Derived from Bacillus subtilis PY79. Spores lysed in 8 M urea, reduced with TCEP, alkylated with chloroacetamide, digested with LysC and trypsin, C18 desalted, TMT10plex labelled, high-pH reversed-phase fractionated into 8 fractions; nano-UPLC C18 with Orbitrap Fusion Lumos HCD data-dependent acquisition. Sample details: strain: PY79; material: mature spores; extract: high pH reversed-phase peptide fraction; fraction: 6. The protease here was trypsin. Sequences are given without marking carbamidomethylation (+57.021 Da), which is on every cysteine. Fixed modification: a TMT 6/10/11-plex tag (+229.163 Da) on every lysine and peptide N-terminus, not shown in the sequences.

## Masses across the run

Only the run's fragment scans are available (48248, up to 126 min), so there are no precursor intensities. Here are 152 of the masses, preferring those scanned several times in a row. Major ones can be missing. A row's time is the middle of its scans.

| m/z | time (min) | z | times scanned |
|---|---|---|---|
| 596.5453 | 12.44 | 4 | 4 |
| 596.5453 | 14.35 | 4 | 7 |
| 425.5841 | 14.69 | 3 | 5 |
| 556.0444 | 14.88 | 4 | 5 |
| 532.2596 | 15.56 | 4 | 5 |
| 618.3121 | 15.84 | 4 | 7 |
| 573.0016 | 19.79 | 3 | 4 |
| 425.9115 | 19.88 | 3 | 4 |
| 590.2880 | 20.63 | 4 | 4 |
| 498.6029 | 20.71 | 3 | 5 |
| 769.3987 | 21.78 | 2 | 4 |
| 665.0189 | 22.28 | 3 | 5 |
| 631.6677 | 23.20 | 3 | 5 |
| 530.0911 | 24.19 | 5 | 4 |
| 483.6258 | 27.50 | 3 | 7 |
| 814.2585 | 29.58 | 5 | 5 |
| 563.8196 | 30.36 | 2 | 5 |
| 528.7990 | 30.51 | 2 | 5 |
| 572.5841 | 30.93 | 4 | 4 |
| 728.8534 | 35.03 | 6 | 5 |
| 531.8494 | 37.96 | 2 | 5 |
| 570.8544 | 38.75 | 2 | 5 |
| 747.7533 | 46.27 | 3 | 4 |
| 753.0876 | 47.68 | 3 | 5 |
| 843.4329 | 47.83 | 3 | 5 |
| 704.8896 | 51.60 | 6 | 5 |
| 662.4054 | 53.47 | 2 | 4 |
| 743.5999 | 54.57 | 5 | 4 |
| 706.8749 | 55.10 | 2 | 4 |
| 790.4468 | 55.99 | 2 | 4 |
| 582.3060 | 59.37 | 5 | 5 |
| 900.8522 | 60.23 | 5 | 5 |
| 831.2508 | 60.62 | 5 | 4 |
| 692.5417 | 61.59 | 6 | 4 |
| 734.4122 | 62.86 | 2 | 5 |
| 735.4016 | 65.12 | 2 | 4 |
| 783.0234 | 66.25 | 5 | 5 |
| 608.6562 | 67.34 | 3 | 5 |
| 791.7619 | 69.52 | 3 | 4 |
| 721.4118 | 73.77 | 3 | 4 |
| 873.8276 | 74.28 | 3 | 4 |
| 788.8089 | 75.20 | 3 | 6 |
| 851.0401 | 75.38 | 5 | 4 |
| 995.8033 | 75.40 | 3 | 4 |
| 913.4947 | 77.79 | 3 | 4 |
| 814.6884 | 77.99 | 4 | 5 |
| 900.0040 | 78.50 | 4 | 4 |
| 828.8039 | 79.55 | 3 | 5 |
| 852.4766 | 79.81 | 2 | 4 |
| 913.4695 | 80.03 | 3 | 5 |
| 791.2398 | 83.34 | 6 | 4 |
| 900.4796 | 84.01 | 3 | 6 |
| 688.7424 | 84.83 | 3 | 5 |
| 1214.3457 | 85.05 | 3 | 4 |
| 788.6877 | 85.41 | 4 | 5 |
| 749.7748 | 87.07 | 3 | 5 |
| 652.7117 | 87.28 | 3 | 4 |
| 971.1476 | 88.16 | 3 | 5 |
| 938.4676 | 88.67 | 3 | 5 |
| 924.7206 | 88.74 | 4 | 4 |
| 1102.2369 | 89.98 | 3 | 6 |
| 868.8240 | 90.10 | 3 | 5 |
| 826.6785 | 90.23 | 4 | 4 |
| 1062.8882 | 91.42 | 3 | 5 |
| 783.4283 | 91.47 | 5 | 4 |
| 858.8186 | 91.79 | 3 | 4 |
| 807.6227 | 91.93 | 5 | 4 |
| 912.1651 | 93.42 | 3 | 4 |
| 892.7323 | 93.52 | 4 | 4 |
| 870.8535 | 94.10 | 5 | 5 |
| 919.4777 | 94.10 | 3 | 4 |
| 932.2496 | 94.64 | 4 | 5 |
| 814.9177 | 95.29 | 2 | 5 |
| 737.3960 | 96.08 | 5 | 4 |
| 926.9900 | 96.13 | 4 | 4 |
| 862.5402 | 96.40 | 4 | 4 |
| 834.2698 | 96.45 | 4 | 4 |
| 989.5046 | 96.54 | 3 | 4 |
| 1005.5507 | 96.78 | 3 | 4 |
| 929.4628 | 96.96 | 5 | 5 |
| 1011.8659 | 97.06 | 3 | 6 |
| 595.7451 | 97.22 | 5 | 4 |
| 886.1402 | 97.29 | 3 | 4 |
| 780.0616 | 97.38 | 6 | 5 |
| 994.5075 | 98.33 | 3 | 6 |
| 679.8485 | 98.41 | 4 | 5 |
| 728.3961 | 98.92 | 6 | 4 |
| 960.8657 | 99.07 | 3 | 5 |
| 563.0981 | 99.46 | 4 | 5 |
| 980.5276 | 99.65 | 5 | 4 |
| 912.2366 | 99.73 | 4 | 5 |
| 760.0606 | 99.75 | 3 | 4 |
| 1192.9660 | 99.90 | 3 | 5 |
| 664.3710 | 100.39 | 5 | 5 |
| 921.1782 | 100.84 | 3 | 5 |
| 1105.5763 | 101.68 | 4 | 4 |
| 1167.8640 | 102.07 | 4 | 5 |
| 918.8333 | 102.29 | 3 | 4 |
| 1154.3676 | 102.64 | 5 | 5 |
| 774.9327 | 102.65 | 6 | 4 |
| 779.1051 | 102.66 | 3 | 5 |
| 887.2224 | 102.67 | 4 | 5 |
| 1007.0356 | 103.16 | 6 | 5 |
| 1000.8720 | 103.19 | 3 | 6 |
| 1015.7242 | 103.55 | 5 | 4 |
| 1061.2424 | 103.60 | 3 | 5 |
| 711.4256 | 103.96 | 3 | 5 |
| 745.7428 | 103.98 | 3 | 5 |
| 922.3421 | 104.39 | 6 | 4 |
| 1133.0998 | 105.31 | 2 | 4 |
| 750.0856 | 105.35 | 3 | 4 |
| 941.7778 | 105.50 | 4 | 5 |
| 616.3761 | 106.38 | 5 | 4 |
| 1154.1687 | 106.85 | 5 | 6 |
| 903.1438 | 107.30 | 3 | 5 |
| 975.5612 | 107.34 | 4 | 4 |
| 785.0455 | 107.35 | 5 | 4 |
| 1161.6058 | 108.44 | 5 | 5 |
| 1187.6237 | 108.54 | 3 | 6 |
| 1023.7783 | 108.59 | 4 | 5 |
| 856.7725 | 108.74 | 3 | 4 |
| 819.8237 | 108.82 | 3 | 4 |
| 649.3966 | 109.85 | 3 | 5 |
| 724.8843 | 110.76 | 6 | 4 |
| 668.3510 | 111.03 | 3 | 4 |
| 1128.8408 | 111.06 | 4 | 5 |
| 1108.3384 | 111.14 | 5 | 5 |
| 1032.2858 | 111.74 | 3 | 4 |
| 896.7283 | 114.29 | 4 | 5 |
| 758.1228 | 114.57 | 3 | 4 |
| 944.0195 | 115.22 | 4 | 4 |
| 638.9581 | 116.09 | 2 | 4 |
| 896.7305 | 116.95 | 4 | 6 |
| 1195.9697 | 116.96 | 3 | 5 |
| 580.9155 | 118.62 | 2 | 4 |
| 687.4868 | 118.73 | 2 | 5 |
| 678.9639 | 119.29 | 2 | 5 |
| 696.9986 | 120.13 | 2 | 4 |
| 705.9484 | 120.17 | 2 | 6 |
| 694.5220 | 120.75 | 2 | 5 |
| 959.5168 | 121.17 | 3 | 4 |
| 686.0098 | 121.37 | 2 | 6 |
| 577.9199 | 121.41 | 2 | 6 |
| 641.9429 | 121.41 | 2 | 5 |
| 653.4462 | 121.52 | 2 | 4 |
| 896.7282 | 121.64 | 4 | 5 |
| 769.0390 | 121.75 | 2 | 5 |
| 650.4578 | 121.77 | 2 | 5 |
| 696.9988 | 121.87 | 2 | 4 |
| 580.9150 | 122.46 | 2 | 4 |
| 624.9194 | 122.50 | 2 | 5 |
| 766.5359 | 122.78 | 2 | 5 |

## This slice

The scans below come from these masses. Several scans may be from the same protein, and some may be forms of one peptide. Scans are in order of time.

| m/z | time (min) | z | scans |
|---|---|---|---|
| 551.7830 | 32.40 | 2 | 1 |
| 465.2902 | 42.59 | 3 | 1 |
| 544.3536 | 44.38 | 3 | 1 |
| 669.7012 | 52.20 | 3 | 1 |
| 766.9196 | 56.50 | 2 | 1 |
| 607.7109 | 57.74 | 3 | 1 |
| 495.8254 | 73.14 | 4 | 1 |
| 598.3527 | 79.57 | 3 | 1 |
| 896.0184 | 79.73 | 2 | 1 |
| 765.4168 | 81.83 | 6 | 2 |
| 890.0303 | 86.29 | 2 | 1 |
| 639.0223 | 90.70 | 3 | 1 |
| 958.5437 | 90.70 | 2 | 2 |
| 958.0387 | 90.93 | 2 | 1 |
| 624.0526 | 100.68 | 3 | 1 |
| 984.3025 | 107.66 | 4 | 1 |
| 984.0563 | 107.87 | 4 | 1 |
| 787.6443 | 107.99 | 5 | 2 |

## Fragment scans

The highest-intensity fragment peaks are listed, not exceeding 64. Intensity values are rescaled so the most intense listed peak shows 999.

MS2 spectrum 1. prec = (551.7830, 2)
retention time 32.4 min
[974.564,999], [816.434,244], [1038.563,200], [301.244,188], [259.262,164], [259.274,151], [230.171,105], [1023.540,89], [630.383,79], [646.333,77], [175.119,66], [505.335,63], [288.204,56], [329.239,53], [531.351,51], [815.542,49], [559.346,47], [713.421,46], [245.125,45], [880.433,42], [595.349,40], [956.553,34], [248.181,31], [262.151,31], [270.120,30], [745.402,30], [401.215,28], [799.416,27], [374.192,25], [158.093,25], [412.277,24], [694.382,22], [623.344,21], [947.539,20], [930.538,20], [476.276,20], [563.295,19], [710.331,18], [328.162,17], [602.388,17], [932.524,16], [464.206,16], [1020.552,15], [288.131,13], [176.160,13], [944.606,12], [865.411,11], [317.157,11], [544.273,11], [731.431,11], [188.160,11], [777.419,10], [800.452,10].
Possible sequences:
  VM(ox)FAM(ox)SR 90%
Source protein: Branched-chain amino acid permease BcaP (bcaP, O07576)
Peak labels: 301.244 (a1), 230.171 (tag ion), 630.383 (b4-CH4SO), 175.119 (y1), 329.239 (b1), 559.346 (b3-CH4SO), 245.125 (y2-NH3), 595.349 (a3), 262.151 (y2), 158.093 (y1-NH3), 412.277 (b2-CH4SO), 694.382 (b4), 623.344 (b3), 476.276 (b2), 563.295 (y5-CH4SO), 710.331 (y6-CH4SO), 777.419 (b5-CH4SO)

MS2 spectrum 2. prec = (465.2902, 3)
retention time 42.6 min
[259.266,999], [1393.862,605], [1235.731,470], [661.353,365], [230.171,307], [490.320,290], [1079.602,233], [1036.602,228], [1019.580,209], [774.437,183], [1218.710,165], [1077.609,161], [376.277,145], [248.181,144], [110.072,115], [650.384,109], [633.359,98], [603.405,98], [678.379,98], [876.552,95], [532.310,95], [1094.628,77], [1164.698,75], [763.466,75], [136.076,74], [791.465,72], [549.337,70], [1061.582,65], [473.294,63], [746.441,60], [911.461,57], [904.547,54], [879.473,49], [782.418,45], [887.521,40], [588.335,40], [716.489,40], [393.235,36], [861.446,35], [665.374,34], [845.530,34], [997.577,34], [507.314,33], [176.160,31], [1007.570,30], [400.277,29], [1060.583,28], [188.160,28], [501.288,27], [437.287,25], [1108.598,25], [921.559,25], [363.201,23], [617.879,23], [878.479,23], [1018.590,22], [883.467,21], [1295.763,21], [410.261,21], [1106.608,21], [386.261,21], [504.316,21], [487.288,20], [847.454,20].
Possible sequences:
  YRELINK 99%
Source protein: Small ribosomal subunit protein uS15 (rpsO, P21473)
Peak labels: 1393.862 (precursor), 661.353 (b3-NH3), 230.171 (tag ion), 490.320 (y2), 774.437 (b4-NH3), 376.277 (y1), 650.384 (a3), 603.405 (y3), 678.379 (b3), 876.552 (a5), 532.310 (b2-NH3), 763.466 (a4), 136.076 (Imm-Y), 791.465 (b4), 549.337 (b2), 473.294 (y2-NH3), 904.547 (b5), 887.521 (b5-NH3), 716.489 (y4), 393.235 (b1), 845.530 (y5), 501.288 (b6-NH3++), 1018.590 (b6)

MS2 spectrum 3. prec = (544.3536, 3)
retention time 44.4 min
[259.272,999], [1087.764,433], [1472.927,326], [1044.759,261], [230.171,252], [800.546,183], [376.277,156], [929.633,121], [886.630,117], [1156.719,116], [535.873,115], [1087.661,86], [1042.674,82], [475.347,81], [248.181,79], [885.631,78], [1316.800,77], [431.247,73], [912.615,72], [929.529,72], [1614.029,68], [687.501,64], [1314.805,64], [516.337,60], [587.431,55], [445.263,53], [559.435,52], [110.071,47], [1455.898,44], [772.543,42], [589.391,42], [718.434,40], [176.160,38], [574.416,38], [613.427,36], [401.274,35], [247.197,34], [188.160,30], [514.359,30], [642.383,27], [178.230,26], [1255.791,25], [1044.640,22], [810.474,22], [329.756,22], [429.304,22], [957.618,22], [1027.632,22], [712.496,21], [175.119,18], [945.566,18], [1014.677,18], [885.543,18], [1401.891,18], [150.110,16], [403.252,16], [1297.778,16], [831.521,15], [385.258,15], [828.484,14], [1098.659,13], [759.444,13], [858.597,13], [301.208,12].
Possible sequences:
  KVNIENVK 99%
Source protein: Polyketide synthase PksR (pksR, O31784)
Peak labels: 230.171 (tag ion), 800.546 (b3), 376.277 (y1), 1156.719 (b6), 1042.674 (b5), 475.347 (y2), 587.431 (b1), 559.435 (a1), 772.543 (a3), 589.391 (y3), 718.434 (y4), 1255.791 (b7), 1044.640 (y7), 945.566 (y6), 1014.677 (a5), 831.521 (y5)

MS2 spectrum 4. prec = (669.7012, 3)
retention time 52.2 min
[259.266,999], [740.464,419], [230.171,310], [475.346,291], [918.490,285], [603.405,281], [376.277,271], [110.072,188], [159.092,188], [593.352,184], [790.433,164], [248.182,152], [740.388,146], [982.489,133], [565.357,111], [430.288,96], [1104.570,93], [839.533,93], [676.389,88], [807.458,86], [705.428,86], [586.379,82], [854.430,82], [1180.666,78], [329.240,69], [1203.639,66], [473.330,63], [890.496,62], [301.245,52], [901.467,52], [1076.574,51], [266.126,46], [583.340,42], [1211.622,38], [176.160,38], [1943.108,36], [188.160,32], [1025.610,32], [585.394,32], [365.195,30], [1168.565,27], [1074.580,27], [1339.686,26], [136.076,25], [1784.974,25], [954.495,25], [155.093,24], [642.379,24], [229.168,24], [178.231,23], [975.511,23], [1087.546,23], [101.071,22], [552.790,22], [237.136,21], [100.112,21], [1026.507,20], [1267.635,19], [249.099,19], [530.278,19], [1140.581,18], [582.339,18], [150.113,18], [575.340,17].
Possible sequences:
  VTYM(ox)NQWVHQVK 99%
Source protein: Sensor histidine kinase YxdK (yxdK, P42422)
Peak labels: 740.464 (y4), 230.171 (tag ion), 475.346 (y2), 918.490 (b6-CH4SO), 603.405 (y3), 376.277 (y1), 110.072 (Imm-H), 159.092 (Imm-W), 593.352 (b3), 790.433 (b5-CH4SO), 740.388 (b4), 982.489 (b6), 565.357 (a3), 430.288 (b2), 1104.570 (b7-CH4SO), 839.533 (y5), 676.389 (b4-CH4SO), 586.379 (y3-NH3), 854.430 (b5), 329.240 (b1), 1203.639 (b8-CH4SO), 301.245 (a1), 266.126 (internal HQ), 1025.610 (y6), 585.394 (y3-H2O), 365.195 (internal VHQ), 1168.565 (b7), 136.076 (Imm-Y), 954.495 (a6), 101.071 (Imm-Q), 237.136 (internal VH), 1267.635 (b8), 1140.581 (a7), 575.340 (b3-H2O)

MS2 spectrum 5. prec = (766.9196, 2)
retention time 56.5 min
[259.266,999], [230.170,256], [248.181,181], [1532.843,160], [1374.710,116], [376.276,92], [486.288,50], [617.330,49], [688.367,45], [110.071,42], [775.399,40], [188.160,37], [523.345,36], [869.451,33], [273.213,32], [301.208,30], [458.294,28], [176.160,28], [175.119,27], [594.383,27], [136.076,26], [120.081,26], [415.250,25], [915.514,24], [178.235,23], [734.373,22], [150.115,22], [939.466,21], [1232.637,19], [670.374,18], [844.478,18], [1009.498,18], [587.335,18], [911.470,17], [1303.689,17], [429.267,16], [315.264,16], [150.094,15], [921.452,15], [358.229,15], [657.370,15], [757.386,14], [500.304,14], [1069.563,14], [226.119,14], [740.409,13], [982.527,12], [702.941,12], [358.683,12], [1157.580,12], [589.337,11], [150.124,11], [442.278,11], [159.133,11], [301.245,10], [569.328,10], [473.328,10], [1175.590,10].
Possible sequences:
  AGGAMASYAFK at M+1 99%
Source protein: UPF0340 protein YwlG (ywlG, P39157)
Peak labels: 230.170 (tag ion), 376.276 (y1), 486.288 (b4), 617.330 (b5), 688.367 (b6), 775.399 (b7), 523.345 (y2), 273.213 (a1), 301.208 (b1), 458.294 (a4), 594.383 (y3), 136.076 (Imm-Y), 120.081 (Imm-F), 415.250 (b3), 915.514 (y6), 844.478 (y5), 1009.498 (b9), 358.229 (b2), 757.386 (b7-H2O), 1157.580 (y9-NH3), 589.337 (a5)

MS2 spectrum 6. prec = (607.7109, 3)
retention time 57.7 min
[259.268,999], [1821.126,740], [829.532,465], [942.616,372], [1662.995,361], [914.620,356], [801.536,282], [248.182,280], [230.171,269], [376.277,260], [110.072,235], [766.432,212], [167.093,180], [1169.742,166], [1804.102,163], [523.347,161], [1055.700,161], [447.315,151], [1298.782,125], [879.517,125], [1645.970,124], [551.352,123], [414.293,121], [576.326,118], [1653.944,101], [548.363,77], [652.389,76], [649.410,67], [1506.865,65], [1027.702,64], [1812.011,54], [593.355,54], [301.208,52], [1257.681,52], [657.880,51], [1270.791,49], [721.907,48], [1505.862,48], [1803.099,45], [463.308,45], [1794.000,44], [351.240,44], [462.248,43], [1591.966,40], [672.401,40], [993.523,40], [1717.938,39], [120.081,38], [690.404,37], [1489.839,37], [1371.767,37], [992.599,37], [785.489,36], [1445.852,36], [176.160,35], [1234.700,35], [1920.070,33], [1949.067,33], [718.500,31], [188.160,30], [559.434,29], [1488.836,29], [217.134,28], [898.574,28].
Possible sequences:
  KNQLINEFK 99%
Source protein: Small ribosomal subunit protein uS15 (rpsO, P21473)
Peak labels: 1821.126 (precursor), 829.532 (b3), 942.616 (b4), 914.620 (a4), 801.536 (a3), 230.171 (tag ion), 376.277 (y1), 766.432 (y4), 1169.742 (b6), 523.347 (y2), 1055.700 (b5), 1298.782 (b7), 879.517 (y5), 652.389 (y3), 1027.702 (a5), 1270.791 (a7), 351.240 (b2++), 120.081 (Imm-F), 992.599 (y6), 1445.852 (b8), 1234.700 (y8), 559.434 (a1)

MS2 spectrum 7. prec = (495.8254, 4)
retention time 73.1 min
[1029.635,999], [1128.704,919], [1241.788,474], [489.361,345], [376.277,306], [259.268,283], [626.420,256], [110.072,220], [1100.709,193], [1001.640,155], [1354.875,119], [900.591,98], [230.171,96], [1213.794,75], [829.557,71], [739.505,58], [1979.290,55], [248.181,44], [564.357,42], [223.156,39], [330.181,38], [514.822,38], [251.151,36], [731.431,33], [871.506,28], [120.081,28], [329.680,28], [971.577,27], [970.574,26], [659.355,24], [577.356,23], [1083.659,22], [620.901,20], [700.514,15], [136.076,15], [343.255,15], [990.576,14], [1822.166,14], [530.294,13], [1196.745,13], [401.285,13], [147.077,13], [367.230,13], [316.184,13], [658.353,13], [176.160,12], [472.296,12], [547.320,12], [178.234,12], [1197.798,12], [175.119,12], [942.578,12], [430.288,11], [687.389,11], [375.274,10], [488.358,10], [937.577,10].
Possible sequences:
  IKEAEVILHIK 99%
Source protein: Cyclic pyranopterin monophosphate synthase (moaC, O05520)
Peak labels: 1029.635 (b5), 1128.704 (b6), 1241.788 (b7), 489.361 (y2), 376.277 (y1), 626.420 (y3), 110.072 (Imm-H), 1100.709 (a6), 1001.640 (a5), 1354.875 (b8), 900.591 (b4), 230.171 (tag ion), 1213.794 (a7), 829.557 (b3), 739.505 (y4), 223.156 (internal LH-CO), 251.151 (internal LH), 700.514 (b2), 343.255 (b1), 687.389 (internal KEAE)

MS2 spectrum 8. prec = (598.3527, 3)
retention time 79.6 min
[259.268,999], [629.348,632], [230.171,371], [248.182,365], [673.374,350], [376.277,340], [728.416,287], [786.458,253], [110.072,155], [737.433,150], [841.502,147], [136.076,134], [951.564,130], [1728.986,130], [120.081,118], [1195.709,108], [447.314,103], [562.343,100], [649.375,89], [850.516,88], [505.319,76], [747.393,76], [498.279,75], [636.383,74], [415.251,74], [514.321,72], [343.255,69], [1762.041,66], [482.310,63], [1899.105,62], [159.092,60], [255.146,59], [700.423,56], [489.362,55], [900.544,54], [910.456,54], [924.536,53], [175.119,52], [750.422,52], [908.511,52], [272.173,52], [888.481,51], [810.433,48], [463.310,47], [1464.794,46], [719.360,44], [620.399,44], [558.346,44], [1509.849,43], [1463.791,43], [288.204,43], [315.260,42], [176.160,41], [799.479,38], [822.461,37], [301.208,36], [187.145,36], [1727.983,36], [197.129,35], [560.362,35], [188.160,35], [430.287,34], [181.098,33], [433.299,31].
Possible sequences:
  SIQDLIAATSGEK at M+2 98%
Source protein: Branched-chain amino acid permease BcaP (bcaP, O07576)
Peak labels: 230.171 (tag ion), 673.374 (b4), 376.277 (y1), 786.458 (b5), 562.343 (y3), 649.375 (y4), 505.319 (y2), 750.422 (y5), 558.346 (b3), 430.287 (b2)

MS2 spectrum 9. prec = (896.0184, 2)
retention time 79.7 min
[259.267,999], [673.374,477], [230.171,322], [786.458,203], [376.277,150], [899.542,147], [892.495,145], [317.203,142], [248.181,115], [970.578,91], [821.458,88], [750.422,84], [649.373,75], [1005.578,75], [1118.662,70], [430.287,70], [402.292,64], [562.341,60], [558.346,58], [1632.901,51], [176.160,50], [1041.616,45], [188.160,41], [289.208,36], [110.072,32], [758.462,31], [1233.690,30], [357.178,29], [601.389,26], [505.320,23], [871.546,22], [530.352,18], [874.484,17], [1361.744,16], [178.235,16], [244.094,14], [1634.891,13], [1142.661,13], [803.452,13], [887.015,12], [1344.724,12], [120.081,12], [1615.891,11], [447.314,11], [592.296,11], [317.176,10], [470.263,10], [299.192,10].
Possible sequences:
  SIQDLIAATSGEK 99%
Source protein: Branched-chain amino acid permease BcaP (bcaP, O07576)
Peak labels: 673.374 (b4), 230.171 (tag ion), 786.458 (b5), 376.277 (y1), 899.542 (b6), 892.495 (y7), 317.203 (b1), 970.578 (b7), 821.458 (y6), 750.422 (y5), 649.373 (y4), 1005.578 (y8), 1118.662 (y9), 430.287 (b2), 402.292 (a2), 562.341 (y3), 558.346 (b3), 1041.616 (b8), 289.208 (a1), 758.462 (a5), 1233.690 (y10), 357.178 (internal IQD), 505.320 (y2), 871.546 (a6), 530.352 (a3), 874.484 (y7-H2O), 1361.744 (y11), 244.094 (internal QD), 1142.661 (b9), 803.452 (y6-H2O), 887.015 (precursor-H2O++), 1344.724 (y11-NH3), 470.263 (internal IQDL)

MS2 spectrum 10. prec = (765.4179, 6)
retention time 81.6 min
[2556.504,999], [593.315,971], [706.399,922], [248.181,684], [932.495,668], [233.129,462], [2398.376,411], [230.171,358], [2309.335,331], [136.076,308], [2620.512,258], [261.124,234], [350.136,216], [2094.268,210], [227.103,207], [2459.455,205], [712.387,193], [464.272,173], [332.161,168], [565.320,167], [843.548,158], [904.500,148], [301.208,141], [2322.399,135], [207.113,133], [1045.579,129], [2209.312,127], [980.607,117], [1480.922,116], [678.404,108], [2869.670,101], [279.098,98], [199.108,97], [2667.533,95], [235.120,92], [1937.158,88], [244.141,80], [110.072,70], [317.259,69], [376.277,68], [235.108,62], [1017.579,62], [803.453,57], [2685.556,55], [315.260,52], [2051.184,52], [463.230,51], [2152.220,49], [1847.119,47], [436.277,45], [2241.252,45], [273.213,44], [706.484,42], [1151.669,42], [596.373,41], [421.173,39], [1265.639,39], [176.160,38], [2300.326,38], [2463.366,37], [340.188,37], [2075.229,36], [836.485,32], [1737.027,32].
Possible sequences: no confident match

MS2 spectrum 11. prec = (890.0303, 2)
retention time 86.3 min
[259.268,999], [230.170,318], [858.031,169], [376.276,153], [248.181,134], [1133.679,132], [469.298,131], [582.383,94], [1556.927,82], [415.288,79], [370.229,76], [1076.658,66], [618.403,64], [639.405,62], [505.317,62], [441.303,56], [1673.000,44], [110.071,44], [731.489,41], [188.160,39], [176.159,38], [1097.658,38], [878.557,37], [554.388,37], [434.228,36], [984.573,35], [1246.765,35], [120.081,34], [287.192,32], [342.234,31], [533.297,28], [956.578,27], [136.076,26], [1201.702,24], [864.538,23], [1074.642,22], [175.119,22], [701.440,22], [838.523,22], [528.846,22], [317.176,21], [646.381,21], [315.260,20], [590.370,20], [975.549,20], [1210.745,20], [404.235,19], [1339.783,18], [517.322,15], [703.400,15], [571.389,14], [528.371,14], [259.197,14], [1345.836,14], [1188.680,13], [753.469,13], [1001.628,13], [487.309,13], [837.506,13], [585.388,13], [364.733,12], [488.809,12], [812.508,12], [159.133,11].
Possible sequences:
  GM(ox)VIGPTFLLEK 99%
Source protein: Cyclic pyranopterin monophosphate synthase (moaC, O05520)
Peak labels: 230.170 (tag ion), 858.031 (precursor-CH4SO++), 376.276 (y1), 1133.679 (y8), 469.298 (b3-CH4SO), 582.383 (b4-CH4SO), 370.229 (b2-CH4SO), 1076.658 (y7), 618.403 (y3), 639.405 (b5-CH4SO), 505.317 (y2), 731.489 (y4), 1097.658 (b9-CH4SO), 878.557 (y5), 434.228 (b2), 984.573 (b8-CH4SO), 1246.765 (y9), 120.081 (Imm-F), 287.192 (b1), 533.297 (b3), 646.381 (b4), 1210.745 (b10-CH4SO), 1339.783 (b11-CH4SO), 703.400 (b5), 259.197 (a1), 1345.836 (y10), 487.309 (y2-H2O), 837.506 (b7-CH4SO)

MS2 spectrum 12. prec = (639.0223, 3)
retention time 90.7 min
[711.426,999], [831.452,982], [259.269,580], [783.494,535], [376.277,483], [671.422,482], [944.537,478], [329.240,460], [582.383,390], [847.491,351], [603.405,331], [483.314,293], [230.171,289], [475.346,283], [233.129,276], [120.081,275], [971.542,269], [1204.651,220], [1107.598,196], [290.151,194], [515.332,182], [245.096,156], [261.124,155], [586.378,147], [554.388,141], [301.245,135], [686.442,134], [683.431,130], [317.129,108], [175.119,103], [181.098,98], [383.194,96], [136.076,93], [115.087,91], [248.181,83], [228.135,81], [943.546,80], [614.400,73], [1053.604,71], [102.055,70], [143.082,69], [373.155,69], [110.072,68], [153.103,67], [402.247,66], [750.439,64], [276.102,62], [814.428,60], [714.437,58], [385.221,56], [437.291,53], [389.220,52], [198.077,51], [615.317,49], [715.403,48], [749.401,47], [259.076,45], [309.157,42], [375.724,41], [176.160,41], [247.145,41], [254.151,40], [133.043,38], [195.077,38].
Possible sequences:
  VPGVEPYICGVINLR 90%
Source protein: Chemotaxis protein CheW (cheW, P39802)
Peak labels: 711.426 (b5), 831.452 (y7), 671.422 (y6), 944.537 (y8), 329.240 (b1), 582.383 (b4), 483.314 (b3), 230.171 (tag ion), 233.129 (internal PY-CO), 971.542 (b7), 1204.651 (y10), 1107.598 (y9), 515.332 (y4), 261.124 (internal PY), 554.388 (a4), 301.245 (a1), 683.431 (a5), 317.129 (internal CGV), 175.119 (y1), 383.194 (internal PGVE), 136.076 (Imm-Y), 228.135 (internal IN), 943.546 (a7), 614.400 (y5), 102.055 (Imm-E), 402.247 (y3), 814.428 (y7-NH3), 385.221 (y3-NH3), 254.151 (internal PGV), 133.043 (Imm-C(cam))

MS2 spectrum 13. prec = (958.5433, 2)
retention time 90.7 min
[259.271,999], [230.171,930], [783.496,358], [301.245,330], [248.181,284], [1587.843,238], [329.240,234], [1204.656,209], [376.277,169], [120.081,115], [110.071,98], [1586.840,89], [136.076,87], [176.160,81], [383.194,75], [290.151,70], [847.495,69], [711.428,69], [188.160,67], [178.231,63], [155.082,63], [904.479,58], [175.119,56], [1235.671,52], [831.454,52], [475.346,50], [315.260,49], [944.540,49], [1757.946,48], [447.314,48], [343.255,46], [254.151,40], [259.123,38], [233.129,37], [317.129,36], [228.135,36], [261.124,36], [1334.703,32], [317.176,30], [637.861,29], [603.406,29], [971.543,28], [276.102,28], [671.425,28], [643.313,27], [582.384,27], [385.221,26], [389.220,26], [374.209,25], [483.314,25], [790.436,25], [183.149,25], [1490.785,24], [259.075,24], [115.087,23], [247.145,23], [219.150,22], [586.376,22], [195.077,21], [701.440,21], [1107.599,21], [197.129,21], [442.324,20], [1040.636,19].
Possible sequences:
  VPGVEPYICGVINLR at M+1 99%
Source protein: Chemotaxis protein CheW (cheW, P39802)
Peak labels: 230.171 (tag ion), 301.245 (a1), 1587.843 (y14 M+1), 329.240 (b1), 1204.656 (y10), 1586.840 (y14), 136.076 (Imm-Y), 383.194 (internal PGVE), 711.428 (b5), 175.119 (y1), 831.454 (y7), 944.540 (y8), 254.151 (internal PGV), 317.129 (internal CGV), 971.543 (b7), 671.425 (y6), 643.313 (internal PGVEPY), 582.384 (b4), 385.221 (y3-NH3), 374.209 (internal PYI), 483.314 (b3), 1107.599 (y9)

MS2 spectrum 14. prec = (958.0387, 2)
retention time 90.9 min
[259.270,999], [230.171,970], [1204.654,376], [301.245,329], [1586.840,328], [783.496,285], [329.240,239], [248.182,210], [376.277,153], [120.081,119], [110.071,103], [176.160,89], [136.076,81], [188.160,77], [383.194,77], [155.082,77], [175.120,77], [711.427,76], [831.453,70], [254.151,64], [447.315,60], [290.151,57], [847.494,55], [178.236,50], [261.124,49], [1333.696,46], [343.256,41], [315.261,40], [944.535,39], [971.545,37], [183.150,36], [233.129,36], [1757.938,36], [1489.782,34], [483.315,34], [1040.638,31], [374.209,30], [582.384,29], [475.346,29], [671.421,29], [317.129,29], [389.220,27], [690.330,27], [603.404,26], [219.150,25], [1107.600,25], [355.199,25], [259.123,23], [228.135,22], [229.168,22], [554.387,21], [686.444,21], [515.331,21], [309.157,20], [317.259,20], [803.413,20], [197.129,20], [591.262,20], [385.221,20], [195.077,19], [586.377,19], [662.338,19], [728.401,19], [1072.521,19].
Same neutral mass as scan 12, in a different charge state and at about the same time. The peaks in common include scan 12's b7, y1, y4, y6, y7, y8, y9 and y10.
Possible sequences:
  VPGVEPYICGVINLR 99%
Source protein: Chemotaxis protein CheW (cheW, P39802)
Peak labels: 230.171 (tag ion), 1204.654 (y10), 301.245 (a1), 1586.840 (y14), 329.240 (b1), 136.076 (Imm-Y), 383.194 (internal PGVE), 175.120 (y1), 711.427 (b5), 831.453 (y7), 254.151 (internal PGV), 1333.696 (y11), 944.535 (y8), 971.545 (b7), 1489.782 (y13), 483.315 (b3), 374.209 (internal PYI), 582.384 (b4), 671.421 (y6), 317.129 (internal CGV), 690.330 (internal PYICGV), 1107.600 (y9), 554.387 (a4), 515.331 (y4), 591.262 (internal PYICG), 385.221 (y3-NH3)

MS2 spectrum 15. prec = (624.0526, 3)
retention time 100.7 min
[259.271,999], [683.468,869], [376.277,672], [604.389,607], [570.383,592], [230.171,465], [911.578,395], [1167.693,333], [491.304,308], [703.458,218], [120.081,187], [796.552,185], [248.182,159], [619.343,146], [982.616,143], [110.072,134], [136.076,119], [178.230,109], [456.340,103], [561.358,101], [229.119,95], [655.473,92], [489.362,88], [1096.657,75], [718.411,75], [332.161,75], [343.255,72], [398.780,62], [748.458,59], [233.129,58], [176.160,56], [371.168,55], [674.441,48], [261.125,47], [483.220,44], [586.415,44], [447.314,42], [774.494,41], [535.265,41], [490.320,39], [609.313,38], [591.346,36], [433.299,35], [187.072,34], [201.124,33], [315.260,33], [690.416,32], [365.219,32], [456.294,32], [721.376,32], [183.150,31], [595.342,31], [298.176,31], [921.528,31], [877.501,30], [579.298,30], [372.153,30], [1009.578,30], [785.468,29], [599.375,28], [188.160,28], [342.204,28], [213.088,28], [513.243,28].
Possible sequences:
  LLNIIDANAVLDK 99%
Source protein: Chemotaxis protein CheW (cheW, P39802)
Peak labels: 683.468 (b4), 376.277 (y1), 604.389 (y3), 570.383 (b3), 230.171 (tag ion), 911.578 (b6), 1167.693 (b9), 491.304 (y2), 703.458 (y4), 796.552 (b5), 982.616 (b7), 456.340 (b2), 229.119 (internal ID), 655.473 (a4), 1096.657 (b8), 343.255 (b1), 774.494 (y5), 187.072 (internal DA), 201.124 (internal ID-CO), 315.260 (a1), 372.153 (internal DANA), 342.204 (internal IID)

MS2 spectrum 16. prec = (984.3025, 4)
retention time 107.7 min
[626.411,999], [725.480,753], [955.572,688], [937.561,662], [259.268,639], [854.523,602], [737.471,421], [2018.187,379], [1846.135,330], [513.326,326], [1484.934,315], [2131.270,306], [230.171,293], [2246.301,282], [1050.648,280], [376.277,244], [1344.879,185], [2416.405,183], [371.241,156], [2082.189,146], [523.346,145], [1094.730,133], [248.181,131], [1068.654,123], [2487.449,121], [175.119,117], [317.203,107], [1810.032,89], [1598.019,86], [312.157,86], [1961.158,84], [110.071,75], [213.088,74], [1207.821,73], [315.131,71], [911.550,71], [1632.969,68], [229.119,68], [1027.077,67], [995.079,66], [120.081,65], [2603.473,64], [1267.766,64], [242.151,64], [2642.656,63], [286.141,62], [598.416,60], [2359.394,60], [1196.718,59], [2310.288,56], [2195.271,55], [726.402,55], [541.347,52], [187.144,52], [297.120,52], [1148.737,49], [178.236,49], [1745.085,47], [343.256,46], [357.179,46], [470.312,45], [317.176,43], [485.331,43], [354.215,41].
Possible sequences:
  SPVLVETIQADAGIDIGDTFIGM(ox)HLKPVAVPVR at M+1 99%
Source protein: UPF0340 protein YwlG (ywlG, P39157)
Peak labels: 626.411 (b4), 725.480 (b5), 955.572 (b7), 937.561 (b7-H2O), 854.523 (b6), 737.471 (y7), 2018.187 (y17-CH4SO), 1846.135 (y15-CH4SO), 513.326 (b3), 1484.934 (y12-CH4SO), 2131.270 (y18-CH4SO), 230.171 (tag ion), 2246.301 (y19-CH4SO), 1050.648 (b8-H2O), 1344.879 (y10), 2416.405 (y21-CH4SO), 371.241 (y3), 2082.189 (y17), 1094.730 (y8), 1068.654 (b8), 2487.449 (y22-CH4SO), 175.119 (y1), 317.203 (b1), 1598.019 (y13-CH4SO), 1961.158 (y16-CH4SO), 110.071 (Imm-H), 1207.821 (y9), 315.131 (internal QAD), 229.119 (internal VE), 120.081 (Imm-F), 1267.766 (b10), 242.151 (internal IQ), 286.141 (internal GID), 598.416 (a4), 2359.394 (y20-CH4SO), 1196.718 (b9), 2310.288 (y19), 2195.271 (y18), 541.347 (y5), 1745.085 (y14-CH4SO), 357.179 (internal DAGI), 470.312 (y4), 485.331 (a3), 354.215 (y3-NH3)

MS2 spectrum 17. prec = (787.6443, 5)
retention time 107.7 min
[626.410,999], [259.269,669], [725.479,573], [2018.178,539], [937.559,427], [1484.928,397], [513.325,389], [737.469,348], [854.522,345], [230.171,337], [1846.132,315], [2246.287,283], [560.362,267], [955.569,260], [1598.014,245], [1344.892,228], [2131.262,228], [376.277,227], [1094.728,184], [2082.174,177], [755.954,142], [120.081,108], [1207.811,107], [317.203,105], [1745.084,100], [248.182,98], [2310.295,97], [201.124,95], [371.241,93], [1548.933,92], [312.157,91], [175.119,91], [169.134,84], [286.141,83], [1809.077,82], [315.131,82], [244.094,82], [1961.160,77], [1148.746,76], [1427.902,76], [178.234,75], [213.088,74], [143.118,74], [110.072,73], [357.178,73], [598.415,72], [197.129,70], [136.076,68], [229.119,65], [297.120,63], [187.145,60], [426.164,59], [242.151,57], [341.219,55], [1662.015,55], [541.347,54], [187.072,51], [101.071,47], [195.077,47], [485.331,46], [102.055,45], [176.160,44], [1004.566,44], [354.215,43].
Possible sequences:
  SPVLVETIQADAGIDIGDTFIGM(ox)HLKPVAVPVR at M+1 95%
Source protein: UPF0340 protein YwlG (ywlG, P39157)
Peak labels: 626.410 (b4), 725.479 (b5), 2018.178 (y17-CH4SO), 937.559 (b7-H2O), 1484.928 (y12-CH4SO), 513.325 (b3), 737.469 (y7), 854.522 (b6), 230.171 (tag ion), 1846.132 (y15-CH4SO), 2246.287 (y19-CH4SO), 955.569 (b7), 1598.014 (y13-CH4SO), 2131.262 (y18-CH4SO), 1094.728 (y8), 2082.174 (y17), 120.081 (Imm-F), 1207.811 (y9), 317.203 (b1), 1745.084 (y14-CH4SO), 2310.295 (y19), 201.124 (internal VE-CO), 371.241 (y3), 1548.933 (y12), 175.119 (y1), 169.134 (internal PV-CO), 286.141 (internal GID), 1809.077 (y14), 315.131 (internal QAD), 244.094 (internal DAG), 1961.160 (y16-CH4SO), 1427.902 (y11-CH4SO), 110.072 (Imm-H), 357.178 (internal DAGI), 598.415 (a4), 197.129 (internal PV), 229.119 (internal VE), 242.151 (internal IQ), 1662.015 (y13), 541.347 (y5), 187.072 (internal AD), 101.071 (Imm-Q), 485.331 (a3), 102.055 (Imm-E), 1004.566 (y16-NH3++), 354.215 (y3-NH3)

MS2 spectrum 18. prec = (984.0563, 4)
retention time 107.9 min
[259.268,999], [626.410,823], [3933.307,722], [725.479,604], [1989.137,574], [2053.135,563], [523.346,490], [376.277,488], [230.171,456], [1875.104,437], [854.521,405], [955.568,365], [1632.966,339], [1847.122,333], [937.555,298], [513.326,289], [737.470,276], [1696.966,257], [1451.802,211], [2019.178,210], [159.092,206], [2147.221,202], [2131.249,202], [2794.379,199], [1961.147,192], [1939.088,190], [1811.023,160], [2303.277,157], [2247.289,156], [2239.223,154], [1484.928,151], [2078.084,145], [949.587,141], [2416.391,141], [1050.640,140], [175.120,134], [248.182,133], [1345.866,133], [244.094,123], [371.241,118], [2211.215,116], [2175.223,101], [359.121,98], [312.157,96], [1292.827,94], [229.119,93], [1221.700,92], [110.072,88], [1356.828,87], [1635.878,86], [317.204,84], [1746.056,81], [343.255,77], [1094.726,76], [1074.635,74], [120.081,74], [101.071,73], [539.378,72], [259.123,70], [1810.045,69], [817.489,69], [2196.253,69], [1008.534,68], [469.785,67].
Possible sequences:
  SPVLVETIQADAGIDIGDTFIGM(ox)HLKPVAVPVR 90%
Source protein: UPF0340 protein YwlG (ywlG, P39157)
Peak labels: 626.410 (b4), 725.479 (b5), 230.171 (tag ion), 854.521 (b6), 955.568 (b7), 937.555 (b7-H2O), 513.326 (b3), 737.470 (y7), 1484.928 (y12-CH4SO), 2416.391 (y21-CH4SO), 1050.640 (b8-H2O), 175.120 (y1), 244.094 (internal DAG), 371.241 (y3), 110.072 (Imm-H), 317.204 (b1), 1094.726 (y8), 120.081 (Imm-F), 101.071 (Imm-Q)

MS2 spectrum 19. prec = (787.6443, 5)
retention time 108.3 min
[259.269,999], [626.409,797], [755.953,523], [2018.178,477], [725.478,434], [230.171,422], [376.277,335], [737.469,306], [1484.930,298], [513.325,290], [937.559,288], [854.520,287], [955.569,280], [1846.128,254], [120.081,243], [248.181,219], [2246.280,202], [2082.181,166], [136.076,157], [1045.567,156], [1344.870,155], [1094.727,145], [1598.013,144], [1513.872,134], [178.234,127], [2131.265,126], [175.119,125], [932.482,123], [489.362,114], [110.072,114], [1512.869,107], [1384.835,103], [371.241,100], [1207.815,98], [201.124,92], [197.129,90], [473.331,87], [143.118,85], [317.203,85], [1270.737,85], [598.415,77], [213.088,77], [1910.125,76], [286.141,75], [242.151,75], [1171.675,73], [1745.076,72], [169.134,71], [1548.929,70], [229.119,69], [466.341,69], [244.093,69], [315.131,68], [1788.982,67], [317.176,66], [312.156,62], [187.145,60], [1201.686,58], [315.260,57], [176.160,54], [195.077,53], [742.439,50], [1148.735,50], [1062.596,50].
Possible sequences:
  SPVLVETIQADAGIDIGDTFIGM(ox)HLKPVAVPVR at M+1 85%
Source protein: UPF0340 protein YwlG (ywlG, P39157)
Peak labels: 626.409 (b4), 2018.178 (y17-CH4SO), 725.478 (b5), 230.171 (tag ion), 737.469 (y7), 1484.930 (y12-CH4SO), 513.325 (b3), 937.559 (b7-H2O), 854.520 (b6), 955.569 (b7), 1846.128 (y15-CH4SO), 120.081 (Imm-F), 2246.280 (y19-CH4SO), 2082.181 (y17), 1344.870 (y10), 1094.727 (y8), 1598.013 (y13-CH4SO), 2131.265 (y18-CH4SO), 175.119 (y1), 110.072 (Imm-H), 371.241 (y3), 1207.815 (y9), 317.203 (b1), 598.415 (a4), 1910.125 (y15), 286.141 (internal GID), 242.151 (internal AGI), 1745.076 (y14-CH4SO), 1548.929 (y12), 244.093 (internal DAG), 315.131 (internal QAD)

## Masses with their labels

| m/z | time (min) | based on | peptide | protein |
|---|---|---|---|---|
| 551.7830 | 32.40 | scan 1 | VM(ox)FAM(ox)SR | bcaP |
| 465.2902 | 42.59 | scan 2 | YRELINK | rpsO |
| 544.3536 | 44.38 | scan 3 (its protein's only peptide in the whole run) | KVNIENVK | pksR (rests on one peptide) |
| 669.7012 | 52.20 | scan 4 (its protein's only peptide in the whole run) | VTYM(ox)NQWVHQVK | yxdK (rests on one peptide) |
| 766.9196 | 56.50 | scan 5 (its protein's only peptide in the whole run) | AGGAMASYAFK at M+1 | ywlG (rests on one peptide) |
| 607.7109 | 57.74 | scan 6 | KNQLINEFK | rpsO |
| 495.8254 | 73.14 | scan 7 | IKEAEVILHIK | moaC |
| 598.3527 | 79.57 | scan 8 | SIQDLIAATSGEK at M+2 | bcaP |
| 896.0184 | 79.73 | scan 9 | SIQDLIAATSGEK | bcaP |
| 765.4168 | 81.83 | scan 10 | no label | - |
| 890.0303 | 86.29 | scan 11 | GM(ox)VIGPTFLLEK | moaC |
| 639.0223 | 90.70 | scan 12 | VPGVEPYICGVINLR | cheW |
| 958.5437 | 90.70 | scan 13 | VPGVEPYICGVINLR at M+1 | cheW |
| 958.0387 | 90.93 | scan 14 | VPGVEPYICGVINLR | cheW |
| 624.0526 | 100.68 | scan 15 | LLNIIDANAVLDK | cheW |
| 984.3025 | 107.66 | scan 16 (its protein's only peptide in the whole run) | SPVLVETIQADAGIDIGDTFIGM(ox)HLKPVAVPVR at M+1 | ywlG (rests on one peptide) |
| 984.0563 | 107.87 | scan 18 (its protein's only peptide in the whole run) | SPVLVETIQADAGIDIGDTFIGM(ox)HLKPVAVPVR | ywlG (rests on one peptide) |
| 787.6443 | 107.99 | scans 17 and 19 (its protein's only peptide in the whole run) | SPVLVETIQADAGIDIGDTFIGM(ox)HLKPVAVPVR at M+1 | ywlG (rests on one peptide) |

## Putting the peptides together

- Scans 1, 8 and 9: 2 peptides of Branched-chain amino acid permease BcaP (bcaP, O07576). These scans cover residues 10-22 and 331-337 of its 465 residues.
- Scans 2 and 6: 2 peptides of Small ribosomal subunit protein uS15 (rpsO, P21473). These scans cover residues 8-16 and 78-84 of its 89 residues.
- Scans 5, 16, 17, 18 and 19: 2 peptides of UPF0340 protein YwlG (ywlG, P39157). These scans cover residues 103-113 and 117-149 of its 180 residues.
- Scans 7 and 11: 2 peptides of Cyclic pyranopterin monophosphate synthase (moaC, O05520). These scans cover residues 92-102 and 138-149 of its 170 residues.
- Scans 12, 13, 14 and 15: 2 peptides of Chemotaxis protein CheW (cheW, P39802). These scans cover residues 40-54 and 133-145 of its 156 residues.